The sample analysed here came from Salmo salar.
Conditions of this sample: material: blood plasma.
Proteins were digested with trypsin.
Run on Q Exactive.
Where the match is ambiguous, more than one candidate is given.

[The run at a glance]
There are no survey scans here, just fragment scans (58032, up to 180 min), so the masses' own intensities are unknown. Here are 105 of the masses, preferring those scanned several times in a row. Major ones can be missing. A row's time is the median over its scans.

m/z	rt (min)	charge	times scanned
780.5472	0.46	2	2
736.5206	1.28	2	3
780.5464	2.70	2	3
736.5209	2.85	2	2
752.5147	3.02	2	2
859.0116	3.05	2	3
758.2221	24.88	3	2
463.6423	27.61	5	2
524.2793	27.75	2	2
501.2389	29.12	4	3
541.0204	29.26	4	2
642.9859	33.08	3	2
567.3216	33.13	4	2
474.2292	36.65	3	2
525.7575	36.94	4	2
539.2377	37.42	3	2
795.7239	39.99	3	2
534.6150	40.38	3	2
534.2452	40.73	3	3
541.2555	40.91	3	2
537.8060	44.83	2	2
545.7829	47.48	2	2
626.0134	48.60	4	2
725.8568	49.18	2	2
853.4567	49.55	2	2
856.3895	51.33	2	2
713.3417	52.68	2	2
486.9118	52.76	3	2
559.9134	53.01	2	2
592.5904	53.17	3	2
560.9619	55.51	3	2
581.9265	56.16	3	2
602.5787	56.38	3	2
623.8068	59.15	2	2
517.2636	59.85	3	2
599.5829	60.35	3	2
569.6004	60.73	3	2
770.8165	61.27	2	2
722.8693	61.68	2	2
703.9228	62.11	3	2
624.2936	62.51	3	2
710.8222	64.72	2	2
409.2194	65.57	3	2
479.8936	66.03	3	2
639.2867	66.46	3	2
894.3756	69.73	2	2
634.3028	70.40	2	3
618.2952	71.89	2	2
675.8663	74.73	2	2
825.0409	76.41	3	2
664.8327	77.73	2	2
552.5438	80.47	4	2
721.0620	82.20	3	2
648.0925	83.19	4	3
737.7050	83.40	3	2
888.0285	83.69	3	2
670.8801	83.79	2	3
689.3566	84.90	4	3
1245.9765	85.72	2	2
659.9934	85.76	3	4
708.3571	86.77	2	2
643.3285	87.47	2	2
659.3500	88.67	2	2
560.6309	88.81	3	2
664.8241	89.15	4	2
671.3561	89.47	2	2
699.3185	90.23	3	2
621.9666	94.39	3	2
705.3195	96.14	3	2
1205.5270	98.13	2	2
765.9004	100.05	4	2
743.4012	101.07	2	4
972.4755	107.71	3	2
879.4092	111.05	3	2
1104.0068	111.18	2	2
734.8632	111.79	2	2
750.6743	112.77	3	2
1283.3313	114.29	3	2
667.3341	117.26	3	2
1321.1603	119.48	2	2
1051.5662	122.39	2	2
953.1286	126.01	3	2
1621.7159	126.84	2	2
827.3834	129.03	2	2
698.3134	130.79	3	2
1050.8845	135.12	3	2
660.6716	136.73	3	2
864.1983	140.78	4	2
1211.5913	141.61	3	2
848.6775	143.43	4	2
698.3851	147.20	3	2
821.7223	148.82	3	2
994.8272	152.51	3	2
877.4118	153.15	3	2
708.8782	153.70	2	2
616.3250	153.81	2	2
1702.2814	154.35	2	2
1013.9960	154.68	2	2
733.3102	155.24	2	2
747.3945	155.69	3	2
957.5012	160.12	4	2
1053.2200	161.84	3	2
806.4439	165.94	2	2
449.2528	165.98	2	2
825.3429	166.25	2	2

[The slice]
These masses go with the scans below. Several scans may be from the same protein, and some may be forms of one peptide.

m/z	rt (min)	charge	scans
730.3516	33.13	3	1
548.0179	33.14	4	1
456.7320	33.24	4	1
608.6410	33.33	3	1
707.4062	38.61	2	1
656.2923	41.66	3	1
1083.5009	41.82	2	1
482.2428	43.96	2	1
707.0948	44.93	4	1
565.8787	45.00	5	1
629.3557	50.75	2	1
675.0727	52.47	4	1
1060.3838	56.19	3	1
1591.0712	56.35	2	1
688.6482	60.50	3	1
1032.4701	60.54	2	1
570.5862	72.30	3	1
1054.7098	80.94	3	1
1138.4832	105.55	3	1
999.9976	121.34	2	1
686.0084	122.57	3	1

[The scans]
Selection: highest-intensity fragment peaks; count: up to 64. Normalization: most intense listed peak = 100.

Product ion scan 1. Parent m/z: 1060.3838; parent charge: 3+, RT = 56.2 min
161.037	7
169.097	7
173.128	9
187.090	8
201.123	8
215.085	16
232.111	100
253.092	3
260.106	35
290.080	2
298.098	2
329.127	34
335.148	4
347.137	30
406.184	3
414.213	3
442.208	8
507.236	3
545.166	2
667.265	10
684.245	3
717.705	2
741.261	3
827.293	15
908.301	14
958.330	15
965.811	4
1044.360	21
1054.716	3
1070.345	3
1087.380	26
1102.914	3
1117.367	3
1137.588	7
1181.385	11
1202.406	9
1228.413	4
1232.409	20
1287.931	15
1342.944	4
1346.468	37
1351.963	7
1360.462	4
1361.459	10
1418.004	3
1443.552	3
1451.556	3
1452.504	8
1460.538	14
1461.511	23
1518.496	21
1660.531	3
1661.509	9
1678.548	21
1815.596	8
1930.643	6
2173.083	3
Peak annotations: 335.148 y(2) | 406.184 y(3) | 507.236 y(4) | 667.265 y(5) | 827.293 y(6) | 958.330 y(7) | 1087.380 y(8) | 1202.406 y(9) | 1346.468 y(11) | 1461.511 y(12) | 1518.496 y(13) | 1678.548 y(14) | 1815.596 y(15) | 908.301 y(15)++ | 1930.643 y(16) | 965.811 y(16)++ | 1181.385 y(20)++ | 1360.462 y(23)++ | 1460.538 y(25)++ | 260.106 b(2) | 347.137 b(3) | 1070.345 y(8)-NH3 | 1660.531 y(14)-H2O | 1661.509 y(14)-NH3 | 1351.963 y(23)-NH3++ | 329.127 b(3)-H2O | 442.208 b(4)-H2O | 1102.914 b(20)-NH3++ | 232.111 a(2) | 1054.716 parent-NH3+++ | 173.128 int SL-CO | 201.123 int SL | 253.092 int DH | 298.098 int HC[Carbamidomethyl]
Best hit: C[Carbamidomethyl]VSLEQTC[Carbamidomethyl]DGVDHC[Carbamidomethyl]GDGSDEMC[Carbamidomethyl]C[Carbamidomethyl]TAC[Carbamidomethyl]R
Chance of being right: 0.99
Other contenders: nothing close
From: LOW QUALITY PROTEIN: complement factor I (cfi, A0ABM3EF61)

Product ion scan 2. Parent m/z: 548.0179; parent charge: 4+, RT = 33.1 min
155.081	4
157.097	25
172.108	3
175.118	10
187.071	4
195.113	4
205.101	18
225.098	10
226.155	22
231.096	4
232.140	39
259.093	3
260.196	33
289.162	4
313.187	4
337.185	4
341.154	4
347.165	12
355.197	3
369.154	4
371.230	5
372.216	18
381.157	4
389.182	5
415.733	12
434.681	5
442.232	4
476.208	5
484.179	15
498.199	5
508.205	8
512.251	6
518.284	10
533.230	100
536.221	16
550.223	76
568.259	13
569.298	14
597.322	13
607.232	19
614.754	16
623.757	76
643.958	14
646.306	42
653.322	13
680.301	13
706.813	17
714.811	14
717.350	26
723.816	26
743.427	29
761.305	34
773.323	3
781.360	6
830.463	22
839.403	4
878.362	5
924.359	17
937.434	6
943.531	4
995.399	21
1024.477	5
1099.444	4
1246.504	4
Peak annotations: 260.196 y(2) | 518.284 y(4) | 743.427 y(6) | 372.216 y(6)++ | 830.463 y(7) | 415.733 y(7)++ | 943.531 y(8) | 569.298 y(14)+++ | 653.322 y(16)+++ | 369.154 b(4) | 484.179 b(5) | 1099.444 b(10) | 550.223 b(10)++ | 1246.504 b(11) | 623.757 b(11)++ | 680.301 b(12)++ | 723.816 b(13)++ | 643.958 b(17)+++ | 371.230 y(3)-H2O | 614.754 b(11)-H2O++ | 714.811 b(13)-H2O++ | 341.154 a(4) | 225.098 int SH | 226.155 int PK | 231.096 int EE-CO | 259.093 int EE | 313.187 int SPK | 337.185 int PKE-H2O | 355.197 int PKE | 442.232 int SPKE | 597.322 int PKEEI
Best hit: SGSHDSRDQEFISPKEEIK
Chance of being right: 0.99
Other contenders: nothing close
From: LOW QUALITY PROTEIN: complement factor I (cfi, A0ABM3EF61)

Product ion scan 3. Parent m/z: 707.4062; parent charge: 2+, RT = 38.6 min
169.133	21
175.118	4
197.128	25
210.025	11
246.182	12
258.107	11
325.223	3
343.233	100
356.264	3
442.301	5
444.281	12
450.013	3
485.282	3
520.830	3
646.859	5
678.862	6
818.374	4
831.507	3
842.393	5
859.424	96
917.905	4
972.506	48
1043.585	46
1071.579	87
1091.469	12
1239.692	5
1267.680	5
Peak annotations: 246.182 y(2) | 343.233 y(3) | 442.301 y(4) | 485.282 b(4) | 859.424 b(8) | 972.506 b(9) | 1071.579 b(10) | 325.223 y(3)-H2O | 1239.692 y(12)-H2O | 842.393 b(8)-NH3 | 1043.585 a(10) | 169.133 int VP-CO | 197.128 int VP
Best hit: RTVQGTTDIVPVK
Chance of being right: 0.99
Other contenders: nothing close
From: LOW QUALITY PROTEIN: complement factor I (cfi, A0ABM3EF61)

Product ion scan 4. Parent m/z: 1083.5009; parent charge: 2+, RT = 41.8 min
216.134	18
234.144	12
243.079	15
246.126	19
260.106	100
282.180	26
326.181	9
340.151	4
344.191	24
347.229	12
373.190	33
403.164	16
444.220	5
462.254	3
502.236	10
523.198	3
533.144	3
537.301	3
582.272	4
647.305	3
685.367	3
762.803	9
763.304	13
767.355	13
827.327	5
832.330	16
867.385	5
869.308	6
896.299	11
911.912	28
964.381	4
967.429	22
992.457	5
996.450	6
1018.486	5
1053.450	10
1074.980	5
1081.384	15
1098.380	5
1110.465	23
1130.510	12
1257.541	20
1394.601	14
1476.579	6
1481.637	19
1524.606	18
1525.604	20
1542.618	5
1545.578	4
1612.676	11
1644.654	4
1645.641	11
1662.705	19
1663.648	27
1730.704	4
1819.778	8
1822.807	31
Peak annotations: 347.229 y(3) | 462.254 y(4) | 867.385 y(8) | 1053.450 y(10) | 1110.465 y(11) | 1257.541 y(12) | 1394.601 y(13) | 1481.637 y(14) | 1612.676 y(15) | 1822.807 y(17) | 911.912 y(17)++ | 216.134 b(2) | 344.191 b(3) | 685.367 b(6) | 1819.778 b(17) | 967.429 y(18)-NH3++ | 326.181 b(3)-H2O | 537.301 b(5)-NH3 | 1074.980 parent-NH3++
Best hit: SKQPIMSHFGGEGC[Carbamidomethyl]STDSIK
Chance of being right: 0.99
Other contenders: nothing close
From: LOW QUALITY PROTEIN: complement factor I (cfi, A0ABM3EF61)

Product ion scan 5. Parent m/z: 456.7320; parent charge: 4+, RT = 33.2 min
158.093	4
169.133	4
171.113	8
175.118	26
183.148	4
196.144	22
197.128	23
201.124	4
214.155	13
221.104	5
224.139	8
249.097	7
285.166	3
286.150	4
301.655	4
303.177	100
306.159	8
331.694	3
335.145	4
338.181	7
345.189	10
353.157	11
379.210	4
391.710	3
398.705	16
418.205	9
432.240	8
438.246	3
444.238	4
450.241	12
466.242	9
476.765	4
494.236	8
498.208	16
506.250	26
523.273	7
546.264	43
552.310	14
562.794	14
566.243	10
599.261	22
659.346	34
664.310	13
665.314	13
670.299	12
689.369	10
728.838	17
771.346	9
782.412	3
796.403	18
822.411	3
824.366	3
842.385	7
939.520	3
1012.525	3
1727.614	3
Peak annotations: 175.118 y(1) | 338.181 y(2) | 498.208 y(3) | 599.261 y(4) | 670.299 y(5) | 771.346 y(6) | 842.385 y(7) | 158.093 y(1)-NH3 | 824.366 y(7)-H2O | 171.113 a(2)
Best hit: TPLGRDDKVATATC[Carbamidomethyl]YR
Chance of being right: 0.90
Other contenders: nothing close
From: LOW QUALITY PROTEIN: complement factor I (cfi, A0ABM3EF61)

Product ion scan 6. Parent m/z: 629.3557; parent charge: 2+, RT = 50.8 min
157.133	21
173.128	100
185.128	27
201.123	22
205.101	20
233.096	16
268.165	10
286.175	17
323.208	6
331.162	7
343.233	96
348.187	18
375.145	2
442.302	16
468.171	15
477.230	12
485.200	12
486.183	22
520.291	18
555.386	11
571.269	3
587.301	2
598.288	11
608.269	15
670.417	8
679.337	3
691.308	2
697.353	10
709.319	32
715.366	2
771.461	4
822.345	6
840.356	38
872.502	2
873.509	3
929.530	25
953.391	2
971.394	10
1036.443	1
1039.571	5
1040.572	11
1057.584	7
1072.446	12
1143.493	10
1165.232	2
Peak annotations: 343.233 y(3) | 442.302 y(4) | 555.386 y(5) | 670.417 y(6) | 771.461 y(7) | 872.502 y(8) | 929.530 y(9) | 1057.584 y(10) | 201.123 b(2) | 1039.571 y(10)-H2O | 520.291 y(10)-H2O++ | 571.269 b(6)-NH3 | 173.128 a(2)
Best hit: TVQGTTDIVPVK
Chance of being right: 0.99
Other contenders: nothing close
From: LOW QUALITY PROTEIN: complement factor I (cfi, A0ABM3EF61)
Likely interfering peptide: IATMMTMENSK, 2+, precursor 628.79. Ions: 185.128 b(2) | 286.175 b(3) | 348.187 y(3) | 477.230 y(4) | 608.269 y(5) | 709.319 y(6) | 840.356 y(7) | 971.394 y(8) | 1072.446 y(9)

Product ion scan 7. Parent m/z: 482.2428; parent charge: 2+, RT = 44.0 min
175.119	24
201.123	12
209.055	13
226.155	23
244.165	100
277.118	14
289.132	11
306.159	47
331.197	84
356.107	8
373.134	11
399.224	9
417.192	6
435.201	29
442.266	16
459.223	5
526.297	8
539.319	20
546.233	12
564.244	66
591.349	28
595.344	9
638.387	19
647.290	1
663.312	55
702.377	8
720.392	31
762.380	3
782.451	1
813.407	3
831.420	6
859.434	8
Peak annotations: 244.165 y(2) | 331.197 y(3) | 591.349 y(5) | 720.392 y(6) | 373.134 b(3) | 226.155 y(2)-H2O | 702.377 y(6)-H2O | 831.420 y(7)-NH3 | 356.107 b(3)-NH3
Best hit: DQEFISPK
Chance of being right: 0.98
Other contenders: nothing close
From: LOW QUALITY PROTEIN: complement factor I (cfi, A0ABM3EF61)

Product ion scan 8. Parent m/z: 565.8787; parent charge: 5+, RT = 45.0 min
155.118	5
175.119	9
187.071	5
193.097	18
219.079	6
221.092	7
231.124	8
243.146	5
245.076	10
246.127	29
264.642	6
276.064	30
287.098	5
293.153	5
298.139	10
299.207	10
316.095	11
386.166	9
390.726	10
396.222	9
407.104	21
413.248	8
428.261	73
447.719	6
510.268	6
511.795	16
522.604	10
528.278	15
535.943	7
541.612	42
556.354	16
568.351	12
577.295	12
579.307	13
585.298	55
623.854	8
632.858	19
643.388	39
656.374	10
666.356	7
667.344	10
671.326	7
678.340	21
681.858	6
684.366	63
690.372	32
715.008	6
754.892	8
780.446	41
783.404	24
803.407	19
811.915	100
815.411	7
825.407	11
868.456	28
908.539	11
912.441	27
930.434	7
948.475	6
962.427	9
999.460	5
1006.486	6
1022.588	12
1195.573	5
Peak annotations: 175.119 y(1) | 428.261 y(4) | 556.354 y(5) | 643.388 y(6) | 780.446 y(7) | 390.726 y(7)++ | 908.539 y(8) | 1022.588 y(9) | 511.795 y(9)++ | 632.858 y(11)++ | 690.372 y(12)++ | 754.892 y(13)++ | 783.404 y(14)++ | 522.604 y(14)+++ | 811.915 y(15)++ | 541.612 y(15)+++ | 868.456 y(16)++ | 579.307 y(16)+++ | 948.475 y(17)++ | 299.207 b(3) | 413.248 b(4) | 528.278 b(5) | 264.642 b(5)++ | 585.298 b(6) | 293.153 b(6)++ | 684.366 b(7) | 815.411 b(8) | 930.434 b(9) | 623.854 y(11)-H2O++ | 681.858 y(12)-NH3++ | 803.407 y(15)-NH3++ | 396.222 b(4)-NH3 | 510.268 b(5)-H2O | 666.356 b(7)-H2O | 667.344 b(7)-NH3 | 656.374 a(7) | 187.071 int GE | 243.146 int NK | 245.076 int ED | 276.064 int DC[Carbamidomethyl] | 287.098 int NDG | 386.166 int VNDG | 407.104 int MDC[Carbamidomethyl]
Best hit: KAVNDGVMDC[Carbamidomethyl]LGGEDEINKHSKPVGR
Chance of being right: 0.99
Other contenders: nothing close
From: LOW QUALITY PROTEIN: complement factor I (cfi, A0ABM3EF61)

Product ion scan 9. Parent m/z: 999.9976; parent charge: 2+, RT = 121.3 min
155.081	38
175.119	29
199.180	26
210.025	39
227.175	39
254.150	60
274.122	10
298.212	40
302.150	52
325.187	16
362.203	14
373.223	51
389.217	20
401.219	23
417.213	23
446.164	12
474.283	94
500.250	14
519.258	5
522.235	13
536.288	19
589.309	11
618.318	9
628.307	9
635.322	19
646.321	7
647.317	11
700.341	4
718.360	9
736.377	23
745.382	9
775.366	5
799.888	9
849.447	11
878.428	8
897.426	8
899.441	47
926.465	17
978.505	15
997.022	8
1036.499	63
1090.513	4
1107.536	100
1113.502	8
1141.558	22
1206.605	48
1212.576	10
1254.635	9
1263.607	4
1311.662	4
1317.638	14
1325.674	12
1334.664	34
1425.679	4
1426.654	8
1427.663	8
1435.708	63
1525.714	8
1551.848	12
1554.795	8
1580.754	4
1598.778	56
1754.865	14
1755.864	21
Peak annotations: 175.119 y(1) | 474.283 y(3) | 589.309 y(4) | 736.377 y(5) | 899.441 y(6) | 1036.499 y(7) | 1107.536 y(8) | 1206.605 y(9) | 1334.664 y(10) | 1435.708 y(11) | 718.360 y(11)++ | 1598.778 y(12) | 799.888 y(12)++ | 1754.865 y(14) | 926.465 y(15)++ | 302.150 b(3) | 401.219 b(4) | 1263.607 b(11) | 1525.714 b(13) | 1090.513 y(8)-NH3 | 1317.638 y(10)-NH3 | 1580.754 y(12)-H2O | 647.317 b(6)-H2O | 373.223 a(4) | 155.081 int PG | 254.150 int PGV | 417.213 int PGVY | 646.321 int PGVYTQ | 1755.864 y(14) M+1
Best hit: FPGVYTQVAHYFDWIR
Chance of being right: 0.99
Other contenders: nothing close
From: LOW QUALITY PROTEIN: complement factor I (cfi, A0ABM3EF61)

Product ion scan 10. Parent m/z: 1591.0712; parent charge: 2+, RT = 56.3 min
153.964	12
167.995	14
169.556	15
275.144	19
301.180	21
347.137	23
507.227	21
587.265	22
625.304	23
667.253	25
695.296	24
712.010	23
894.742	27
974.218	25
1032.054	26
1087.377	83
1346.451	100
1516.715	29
Peak annotations: 507.227 y(4) | 667.253 y(5) | 1087.377 y(8) | 1346.451 y(11) | 347.137 b(3)
Best hit: C[Carbamidomethyl]VSLEQTC[Carbamidomethyl]DGVDHC[Carbamidomethyl]GDGSDEMC[Carbamidomethyl]C[Carbamidomethyl]TAC[Carbamidomethyl]R selected as M+2
Chance of being right: 0.55
Other contenders: nothing close
From: LOW QUALITY PROTEIN: complement factor I (cfi, A0ABM3EF61), if the peptide is right

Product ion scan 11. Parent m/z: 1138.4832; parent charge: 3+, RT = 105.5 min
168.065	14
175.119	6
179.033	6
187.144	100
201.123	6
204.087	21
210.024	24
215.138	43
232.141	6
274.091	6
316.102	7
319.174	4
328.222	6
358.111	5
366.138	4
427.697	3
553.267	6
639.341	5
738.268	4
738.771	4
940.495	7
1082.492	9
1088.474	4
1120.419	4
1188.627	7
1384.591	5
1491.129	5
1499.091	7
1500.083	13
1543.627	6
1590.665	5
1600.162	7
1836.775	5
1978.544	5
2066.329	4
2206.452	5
Peak annotations: 175.119 y(1) | 232.141 y(2) | 319.174 y(3) | 553.267 y(5) | 1500.083 y(26)++ | 1543.627 y(27)++ | 1600.162 y(28)++ | 215.138 b(2) | 328.222 b(3) | 1088.474 b(19)++ | 187.144 a(2) | 201.123 int LS
Best hit: TILSPDTDHC[Carbamidomethyl]VSVLC[Carbamidomethyl]QGYESSLAEC[Carbamidomethyl]SFSGR and a calcium ion in place of two protons (+37.947 Da), position not fixed by the fragments
Chance of being right: 0.40
Other contenders: nothing close
From: LOW QUALITY PROTEIN: complement factor I (cfi, A0ABM3EF61), if the peptide is right

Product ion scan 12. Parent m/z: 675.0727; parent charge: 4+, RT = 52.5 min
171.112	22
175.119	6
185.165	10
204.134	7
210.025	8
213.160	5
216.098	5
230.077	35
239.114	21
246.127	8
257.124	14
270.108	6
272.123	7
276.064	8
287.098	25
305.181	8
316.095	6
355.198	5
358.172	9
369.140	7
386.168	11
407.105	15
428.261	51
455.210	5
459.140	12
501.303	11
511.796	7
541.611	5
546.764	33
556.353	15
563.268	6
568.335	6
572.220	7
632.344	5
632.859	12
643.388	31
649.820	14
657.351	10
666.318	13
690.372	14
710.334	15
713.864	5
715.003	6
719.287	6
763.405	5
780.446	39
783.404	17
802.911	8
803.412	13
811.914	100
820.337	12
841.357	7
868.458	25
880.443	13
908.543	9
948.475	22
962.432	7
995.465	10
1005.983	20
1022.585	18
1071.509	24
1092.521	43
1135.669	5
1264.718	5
Against scan 8, the neutral mass is about 128.10 Da lighter. Recurring here: that scan's y(9)++, y(11)++, y(12)++, y(14)++, y(15)++, y(15)+++, y(16)++ and y(17)++. Moved by the same mass: that scan's b(3) to 171.112 (b(2) here).
Peak annotations: 175.119 y(1) | 428.261 y(4) | 556.353 y(5) | 643.388 y(6) | 780.446 y(7) | 908.543 y(8) | 1022.585 y(9) | 511.796 y(9)++ | 1135.669 y(10) | 568.335 y(10)++ | 1264.718 y(11) | 632.859 y(11)++ | 690.372 y(12)++ | 783.404 y(14)++ | 811.914 y(15)++ | 541.611 y(15)+++ | 868.458 y(16)++ | 948.475 y(17)++ | 1005.983 y(18)++ | 1071.509 y(19)++ | 171.112 b(2) | 802.911 y(15)-H2O++ | 230.077 int ND | 272.123 int DGV | 276.064 int DC[Carbamidomethyl] | 287.098 int NDG | 386.168 int VNDG | 407.105 int MDC[Carbamidomethyl] | 803.412 y(15)-H2O++ M+1
Best hit: AVNDGVMDC[Carbamidomethyl]LGGEDEINKHSKPVGR
Chance of being right: 0.99
Other contenders: nothing close
From: LOW QUALITY PROTEIN: complement factor I (cfi, A0ABM3EF61)

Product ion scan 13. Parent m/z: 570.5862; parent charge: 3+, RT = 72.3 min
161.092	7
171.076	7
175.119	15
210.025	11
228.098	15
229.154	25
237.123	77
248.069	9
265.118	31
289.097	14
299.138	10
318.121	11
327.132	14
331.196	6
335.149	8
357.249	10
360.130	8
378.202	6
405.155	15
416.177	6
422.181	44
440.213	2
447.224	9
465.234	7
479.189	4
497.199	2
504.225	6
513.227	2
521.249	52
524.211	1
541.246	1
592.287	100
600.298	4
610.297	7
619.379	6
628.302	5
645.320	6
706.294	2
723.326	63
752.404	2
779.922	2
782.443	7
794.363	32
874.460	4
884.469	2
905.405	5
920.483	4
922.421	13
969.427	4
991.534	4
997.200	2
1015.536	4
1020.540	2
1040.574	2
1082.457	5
Peak annotations: 175.119 y(1) | 335.149 y(2) | 422.181 y(3) | 521.249 y(4) | 592.287 y(5) | 723.326 y(6) | 794.363 y(7) | 922.421 y(8) | 1082.457 y(9) | 265.118 b(2) | 378.202 b(3) | 465.234 b(4) | 628.302 b(5) | 318.121 y(2)-NH3 | 405.155 y(3)-NH3 | 504.225 y(4)-NH3 | 706.294 y(6)-NH3 | 447.224 b(4)-H2O | 237.123 a(2) | 600.298 a(5) | 248.069 int SC[Carbamidomethyl] | 289.097 int C[Carbamidomethyl]Q | 360.130 int C[Carbamidomethyl]QA
Best hit: TYLSYC[Carbamidomethyl]QAMAVSC[Carbamidomethyl]R
Chance of being right: 0.99
Other contenders: nothing close
From: LOW QUALITY PROTEIN: complement factor I (cfi, A0ABM3EF61)

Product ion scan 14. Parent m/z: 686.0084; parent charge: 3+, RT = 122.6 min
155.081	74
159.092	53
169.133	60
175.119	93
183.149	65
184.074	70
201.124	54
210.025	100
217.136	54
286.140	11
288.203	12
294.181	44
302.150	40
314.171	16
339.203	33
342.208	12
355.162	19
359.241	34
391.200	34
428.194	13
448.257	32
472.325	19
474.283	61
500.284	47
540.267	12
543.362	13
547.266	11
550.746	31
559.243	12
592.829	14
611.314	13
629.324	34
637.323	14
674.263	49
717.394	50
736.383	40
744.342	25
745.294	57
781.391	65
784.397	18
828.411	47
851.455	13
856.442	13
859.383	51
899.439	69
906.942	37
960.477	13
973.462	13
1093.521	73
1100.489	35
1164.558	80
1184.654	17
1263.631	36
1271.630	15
Against scan 9, this peptide measures about 57.02 Da heavier. Shared peaks include that scan's b(3), y(1), y(3), y(5) and y(6). Shifted by that mass, divided by the ion's charge: that scan's y(7) to 1093.521, y(8) to 1164.558, y(9) to 1263.631, y(12)++ to 828.411.
Peak annotations: 175.119 y(1) | 288.203 y(2) | 474.283 y(3) | 736.383 y(5) | 899.439 y(6) | 1093.521 y(7) | 547.266 y(7)++ | 1164.558 y(8) | 1263.631 y(9) | 828.411 y(12)++ | 302.150 b(3) | 217.136 a(2) | 159.092 imm(W)
Best hit: FPGVYTQVAH[Carbamidomethyl]YFDWIR
Chance of being right: 0.90
Other contenders: nothing close
From: LOW QUALITY PROTEIN: complement factor I (cfi, A0ABM3EF61)

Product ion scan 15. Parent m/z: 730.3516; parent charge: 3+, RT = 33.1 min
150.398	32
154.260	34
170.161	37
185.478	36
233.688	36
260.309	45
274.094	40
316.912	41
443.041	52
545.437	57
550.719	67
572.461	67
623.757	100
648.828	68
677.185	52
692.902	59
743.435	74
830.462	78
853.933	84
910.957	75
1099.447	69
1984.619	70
Same neutral mass as scan 2, in a different charge state and at about the same time. Recurring here: scan 2's b(10), b(11)++, y(6) and y(7).
Peak annotations: 743.435 y(6) | 830.462 y(7) | 910.957 y(15)++ | 1099.447 b(10) | 623.757 b(11)++
Best hit: SGSHDSRDQEFISPKEEIK
Chance of being right: 0.90
Other contenders: nothing close
From: LOW QUALITY PROTEIN: complement factor I (cfi, A0ABM3EF61)

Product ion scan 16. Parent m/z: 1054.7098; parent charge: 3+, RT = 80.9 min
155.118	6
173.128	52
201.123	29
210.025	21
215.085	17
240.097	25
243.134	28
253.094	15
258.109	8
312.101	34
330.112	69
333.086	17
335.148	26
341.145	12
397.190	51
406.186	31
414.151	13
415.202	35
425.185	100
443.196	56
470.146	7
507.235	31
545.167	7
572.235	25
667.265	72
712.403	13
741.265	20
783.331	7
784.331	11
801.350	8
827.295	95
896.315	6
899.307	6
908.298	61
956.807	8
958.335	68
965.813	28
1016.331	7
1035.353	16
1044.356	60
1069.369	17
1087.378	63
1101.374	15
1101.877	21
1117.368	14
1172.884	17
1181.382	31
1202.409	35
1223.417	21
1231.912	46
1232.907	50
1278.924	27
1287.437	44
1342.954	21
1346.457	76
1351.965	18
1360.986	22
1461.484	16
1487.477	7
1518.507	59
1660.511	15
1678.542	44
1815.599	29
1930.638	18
Peak annotations: no ion series assigned
Best hit: not identified

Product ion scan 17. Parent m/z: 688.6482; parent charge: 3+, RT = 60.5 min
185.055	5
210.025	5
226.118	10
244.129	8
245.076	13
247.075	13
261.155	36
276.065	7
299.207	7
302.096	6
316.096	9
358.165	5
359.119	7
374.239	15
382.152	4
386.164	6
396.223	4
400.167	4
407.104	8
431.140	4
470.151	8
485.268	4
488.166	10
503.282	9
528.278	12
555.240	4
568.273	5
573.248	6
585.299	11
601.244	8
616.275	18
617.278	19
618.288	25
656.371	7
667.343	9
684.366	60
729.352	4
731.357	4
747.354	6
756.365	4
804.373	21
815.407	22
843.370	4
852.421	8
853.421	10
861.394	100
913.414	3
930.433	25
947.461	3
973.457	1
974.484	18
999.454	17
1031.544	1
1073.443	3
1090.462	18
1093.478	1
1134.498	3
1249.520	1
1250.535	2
Relative to scan 8, this peptide measures about 761.43 Da lighter. Recurring here: scan 8's b(3), b(5), b(6), b(7), b(8) and b(9). Moved by the same mass: scan 8's y(9) to 261.155 (y(2) here).
Peak annotations: 261.155 y(2) | 374.239 y(3) | 503.282 y(4) | 747.354 y(6) | 804.373 y(7) | 861.394 y(8) | 974.484 y(9) | 1134.498 y(10) | 299.207 b(3) | 528.278 b(5) | 585.299 b(6) | 684.366 b(7) | 815.407 b(8) | 930.433 b(9) | 1090.462 b(10) | 244.129 y(2)-NH3 | 485.268 y(4)-H2O | 396.223 b(4)-NH3 | 568.273 b(6)-NH3 | 667.343 b(7)-NH3 | 913.414 b(9)-NH3 | 1073.443 b(10)-NH3 | 656.371 a(7) | 245.076 int ED | 247.075 int MD | 276.065 int DC[Carbamidomethyl] | 302.096 int GED | 359.119 int GGED | 386.164 int VNDG | 407.104 int MDC[Carbamidomethyl] | 431.140 int GEDE
Best hit: KAVNDGVMDC[Carbamidomethyl]LGGEDEINK
Chance of being right: 0.99
Other contenders: nothing close
From: LOW QUALITY PROTEIN: complement factor I (cfi, A0ABM3EF61)

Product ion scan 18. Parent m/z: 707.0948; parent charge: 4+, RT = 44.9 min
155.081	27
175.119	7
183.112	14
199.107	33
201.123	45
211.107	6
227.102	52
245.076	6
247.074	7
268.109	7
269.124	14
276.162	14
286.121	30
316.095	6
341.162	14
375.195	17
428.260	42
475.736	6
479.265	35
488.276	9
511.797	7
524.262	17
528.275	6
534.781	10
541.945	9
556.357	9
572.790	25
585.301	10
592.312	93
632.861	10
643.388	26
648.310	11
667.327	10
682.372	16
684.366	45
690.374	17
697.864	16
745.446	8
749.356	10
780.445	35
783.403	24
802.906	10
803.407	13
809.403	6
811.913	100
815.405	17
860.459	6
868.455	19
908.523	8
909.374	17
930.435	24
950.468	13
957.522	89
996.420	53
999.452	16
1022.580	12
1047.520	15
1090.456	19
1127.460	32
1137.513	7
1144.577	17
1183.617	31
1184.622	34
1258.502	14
The same neutral mass as scan 8, at another charge and at about the same time. The peaks in common include scan 8's y(7), y(9), y(9)++, y(11)++, y(12)++, y(14)++, y(15)++ and y(16)++.
Peak annotations: 175.119 y(1) | 428.260 y(4) | 556.357 y(5) | 643.388 y(6) | 780.445 y(7) | 1022.580 y(9) | 511.797 y(9)++ | 632.861 y(11)++ | 690.374 y(12)++ | 783.403 y(14)++ | 811.913 y(15)++ | 868.455 y(16)++ | 528.275 b(5) | 585.301 b(6) | 684.366 b(7) | 815.405 b(8) | 930.435 b(9) | 1090.456 b(10) | 802.906 y(15)-H2O++ | 803.407 y(15)-NH3++ | 183.112 b(2)-NH3
Best hit: KAVNDGVMDC[Carbamidomethyl]LGGEDEINKHSKPVGR
Chance of being right: 0.99
Other contenders: nothing close
From: LOW QUALITY PROTEIN: complement factor I (cfi, A0ABM3EF61)

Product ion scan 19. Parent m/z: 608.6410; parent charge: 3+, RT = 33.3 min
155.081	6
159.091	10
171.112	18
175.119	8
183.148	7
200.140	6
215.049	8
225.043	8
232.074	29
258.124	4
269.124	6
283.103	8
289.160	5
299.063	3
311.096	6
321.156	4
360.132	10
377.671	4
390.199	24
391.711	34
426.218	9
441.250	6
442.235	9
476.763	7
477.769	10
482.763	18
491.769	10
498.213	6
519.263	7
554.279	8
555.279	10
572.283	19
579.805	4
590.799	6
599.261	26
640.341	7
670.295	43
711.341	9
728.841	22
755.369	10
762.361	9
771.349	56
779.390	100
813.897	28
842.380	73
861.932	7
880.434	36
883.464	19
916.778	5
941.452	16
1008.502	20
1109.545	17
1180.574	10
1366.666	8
Same neutral mass as scan 5, in a different charge state and at about the same time. Shared peaks include that scan's y(1), y(3), y(4), y(5), y(6) and y(7).
Peak annotations: 175.119 y(1) | 498.213 y(3) | 599.261 y(4) | 670.295 y(5) | 771.349 y(6) | 842.380 y(7) | 941.452 y(8) | 861.932 y(15)++ | 640.341 b(6) | 755.369 b(7) | 883.464 b(8) | 442.235 b(8)++ | 491.769 b(9)++ | 321.156 y(2)-NH3 | 482.763 b(9)-H2O++ | 171.112 a(2)
Best hit: TPLGRDDKVATATC[Carbamidomethyl]YR
Chance of being right: 0.99
Other contenders: nothing close
From: LOW QUALITY PROTEIN: complement factor I (cfi, A0ABM3EF61)
Likely interfering peptide: AC[Carbamidomethyl]QVWATQTPQQHNR, 3+, precursor 608.96. Ions: 232.074 b(2) | 289.160 y(2) | 360.132 b(3) | 426.218 y(3) | 554.279 y(4) | 779.390 y(6) | 880.434 y(7) | 1008.502 y(8) | 1109.545 y(9) | 1180.574 y(10) | 1366.666 y(11)

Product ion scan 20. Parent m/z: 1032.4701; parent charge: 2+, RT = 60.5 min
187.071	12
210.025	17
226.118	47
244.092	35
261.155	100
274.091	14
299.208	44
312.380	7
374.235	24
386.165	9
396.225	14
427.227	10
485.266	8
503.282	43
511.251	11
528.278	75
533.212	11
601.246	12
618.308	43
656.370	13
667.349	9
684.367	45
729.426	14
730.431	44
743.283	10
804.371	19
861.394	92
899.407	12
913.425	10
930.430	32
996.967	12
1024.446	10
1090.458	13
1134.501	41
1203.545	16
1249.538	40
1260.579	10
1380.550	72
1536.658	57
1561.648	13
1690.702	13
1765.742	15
Same neutral mass as scan 17, at another charge and at about the same time. Recurring here: scan 17's b(9), b(10), y(2), y(3), y(4), y(7), y(8) and y(10).
Peak annotations: 261.155 y(2) | 374.235 y(3) | 503.282 y(4) | 618.308 y(5) | 804.371 y(7) | 861.394 y(8) | 1134.501 y(10) | 1249.538 y(11) | 1380.550 y(12) | 1536.658 y(14) | 1765.742 y(16) | 299.208 b(3) | 528.278 b(5) | 684.367 b(7) | 930.430 b(9) | 1090.458 b(10) | 1203.545 b(11) | 1260.579 b(12) | 1561.648 b(15) | 1690.702 b(16) | 485.266 y(4)-H2O | 396.225 b(4)-NH3 | 511.251 b(5)-NH3 | 667.349 b(7)-NH3 | 656.370 a(7) | 187.071 int GE | 244.092 int GGE | 386.165 int VNDG
Best hit: KAVNDGVMDC[Carbamidomethyl]LGGEDEINK
Chance of being right: 0.99
Other contenders: nothing close
From: LOW QUALITY PROTEIN: complement factor I (cfi, A0ABM3EF61)

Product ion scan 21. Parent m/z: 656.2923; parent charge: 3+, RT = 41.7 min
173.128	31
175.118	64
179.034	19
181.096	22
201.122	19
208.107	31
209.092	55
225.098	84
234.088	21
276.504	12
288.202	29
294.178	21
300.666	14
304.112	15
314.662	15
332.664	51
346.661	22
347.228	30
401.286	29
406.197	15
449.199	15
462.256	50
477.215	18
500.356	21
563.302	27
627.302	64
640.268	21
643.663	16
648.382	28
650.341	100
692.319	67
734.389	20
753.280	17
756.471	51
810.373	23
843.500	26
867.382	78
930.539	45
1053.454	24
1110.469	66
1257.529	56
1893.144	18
Relative to scan 4, the neutral mass is about 199.13 Da lighter. The peaks in common include scan 4's y(3), y(4), y(8), y(10), y(11) and y(12).
Peak annotations: 347.228 y(3) | 462.256 y(4) | 563.302 y(5) | 650.341 y(6) | 810.373 y(7) | 867.382 y(8) | 1053.454 y(10) | 1110.469 y(11) | 1257.529 y(12) | 208.107 b(2)-H2O | 209.092 b(2)-NH3 | 692.319 b(6)-H2O | 346.661 b(6)-H2O++ | 449.199 b(8)-NH3++ | 477.215 b(9)-H2O++ | 173.128 int SI-CO | 201.122 int SI | 225.098 int SH | 304.112 int STD
Best hit: QPIM[Oxidation]SHFGGEGC[Carbamidomethyl]STDSIK
Chance of being right: 0.99
Other contenders: nothing close
From: LOW QUALITY PROTEIN: complement factor I (cfi, A0ABM3EF61)

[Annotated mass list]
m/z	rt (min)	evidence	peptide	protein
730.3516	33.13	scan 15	SGSHDSRDQEFISPKEEIK	cfi
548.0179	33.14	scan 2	SGSHDSRDQEFISPKEEIK	cfi
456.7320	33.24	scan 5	TPLGRDDKVATATC[Carbamidomethyl]YR	cfi
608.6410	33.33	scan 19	TPLGRDDKVATATC[Carbamidomethyl]YR	cfi
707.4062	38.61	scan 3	RTVQGTTDIVPVK	cfi
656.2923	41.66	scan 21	QPIM[Oxidation]SHFGGEGC[Carbamidomethyl]STDSIK	cfi
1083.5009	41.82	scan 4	SKQPIMSHFGGEGC[Carbamidomethyl]STDSIK	cfi
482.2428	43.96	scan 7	DQEFISPK	cfi
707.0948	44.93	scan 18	KAVNDGVMDC[Carbamidomethyl]LGGEDEINKHSKPVGR	cfi
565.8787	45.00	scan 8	KAVNDGVMDC[Carbamidomethyl]LGGEDEINKHSKPVGR	cfi
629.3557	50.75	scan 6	TVQGTTDIVPVK	cfi
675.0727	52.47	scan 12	AVNDGVMDC[Carbamidomethyl]LGGEDEINKHSKPVGR	cfi
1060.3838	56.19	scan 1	C[Carbamidomethyl]VSLEQTC[Carbamidomethyl]DGVDHC[Carbamidomethyl]GDGSDEMC[Carbamidomethyl]C[Carbamidomethyl]TAC[Carbamidomethyl]R	cfi
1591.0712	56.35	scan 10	C[Carbamidomethyl]VSLEQTC[Carbamidomethyl]DGVDHC[Carbamidomethyl]GDGSDEMC[Carbamidomethyl]C[Carbamidomethyl]TAC[Carbamidomethyl]R selected as M+2 (uncertain)	cfi, if the peptide is right
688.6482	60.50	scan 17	KAVNDGVMDC[Carbamidomethyl]LGGEDEINK	cfi
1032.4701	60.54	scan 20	KAVNDGVMDC[Carbamidomethyl]LGGEDEINK	cfi
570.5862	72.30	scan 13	TYLSYC[Carbamidomethyl]QAMAVSC[Carbamidomethyl]R	cfi
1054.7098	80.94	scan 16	unknown	-
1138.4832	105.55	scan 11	TILSPDTDHC[Carbamidomethyl]VSVLC[Carbamidomethyl]QGYESSLAEC[Carbamidomethyl]SFSGR, carrying a calcium ion in place of two protons (+37.947 Da) at an undetermined site (only a guess)	cfi, if the peptide is right
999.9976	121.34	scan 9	FPGVYTQVAHYFDWIR	cfi
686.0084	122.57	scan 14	FPGVYTQVAH[Carbamidomethyl]YFDWIR	cfi

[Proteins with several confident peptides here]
- Scans 1, 2, 3, 4, 5, 6, 7, 8, 9, 12, 13, 14, 15, 17, 18, 19, 20 and 21: 13 peptides of LOW QUALITY PROTEIN: complement factor I (cfi, A0ABM3EF61). These scans cover residues 159-192, 291-306, 323-349, 365-409, 504-516 and 659-674 of its 687 residues. Scans 10 and 11 may belong here too.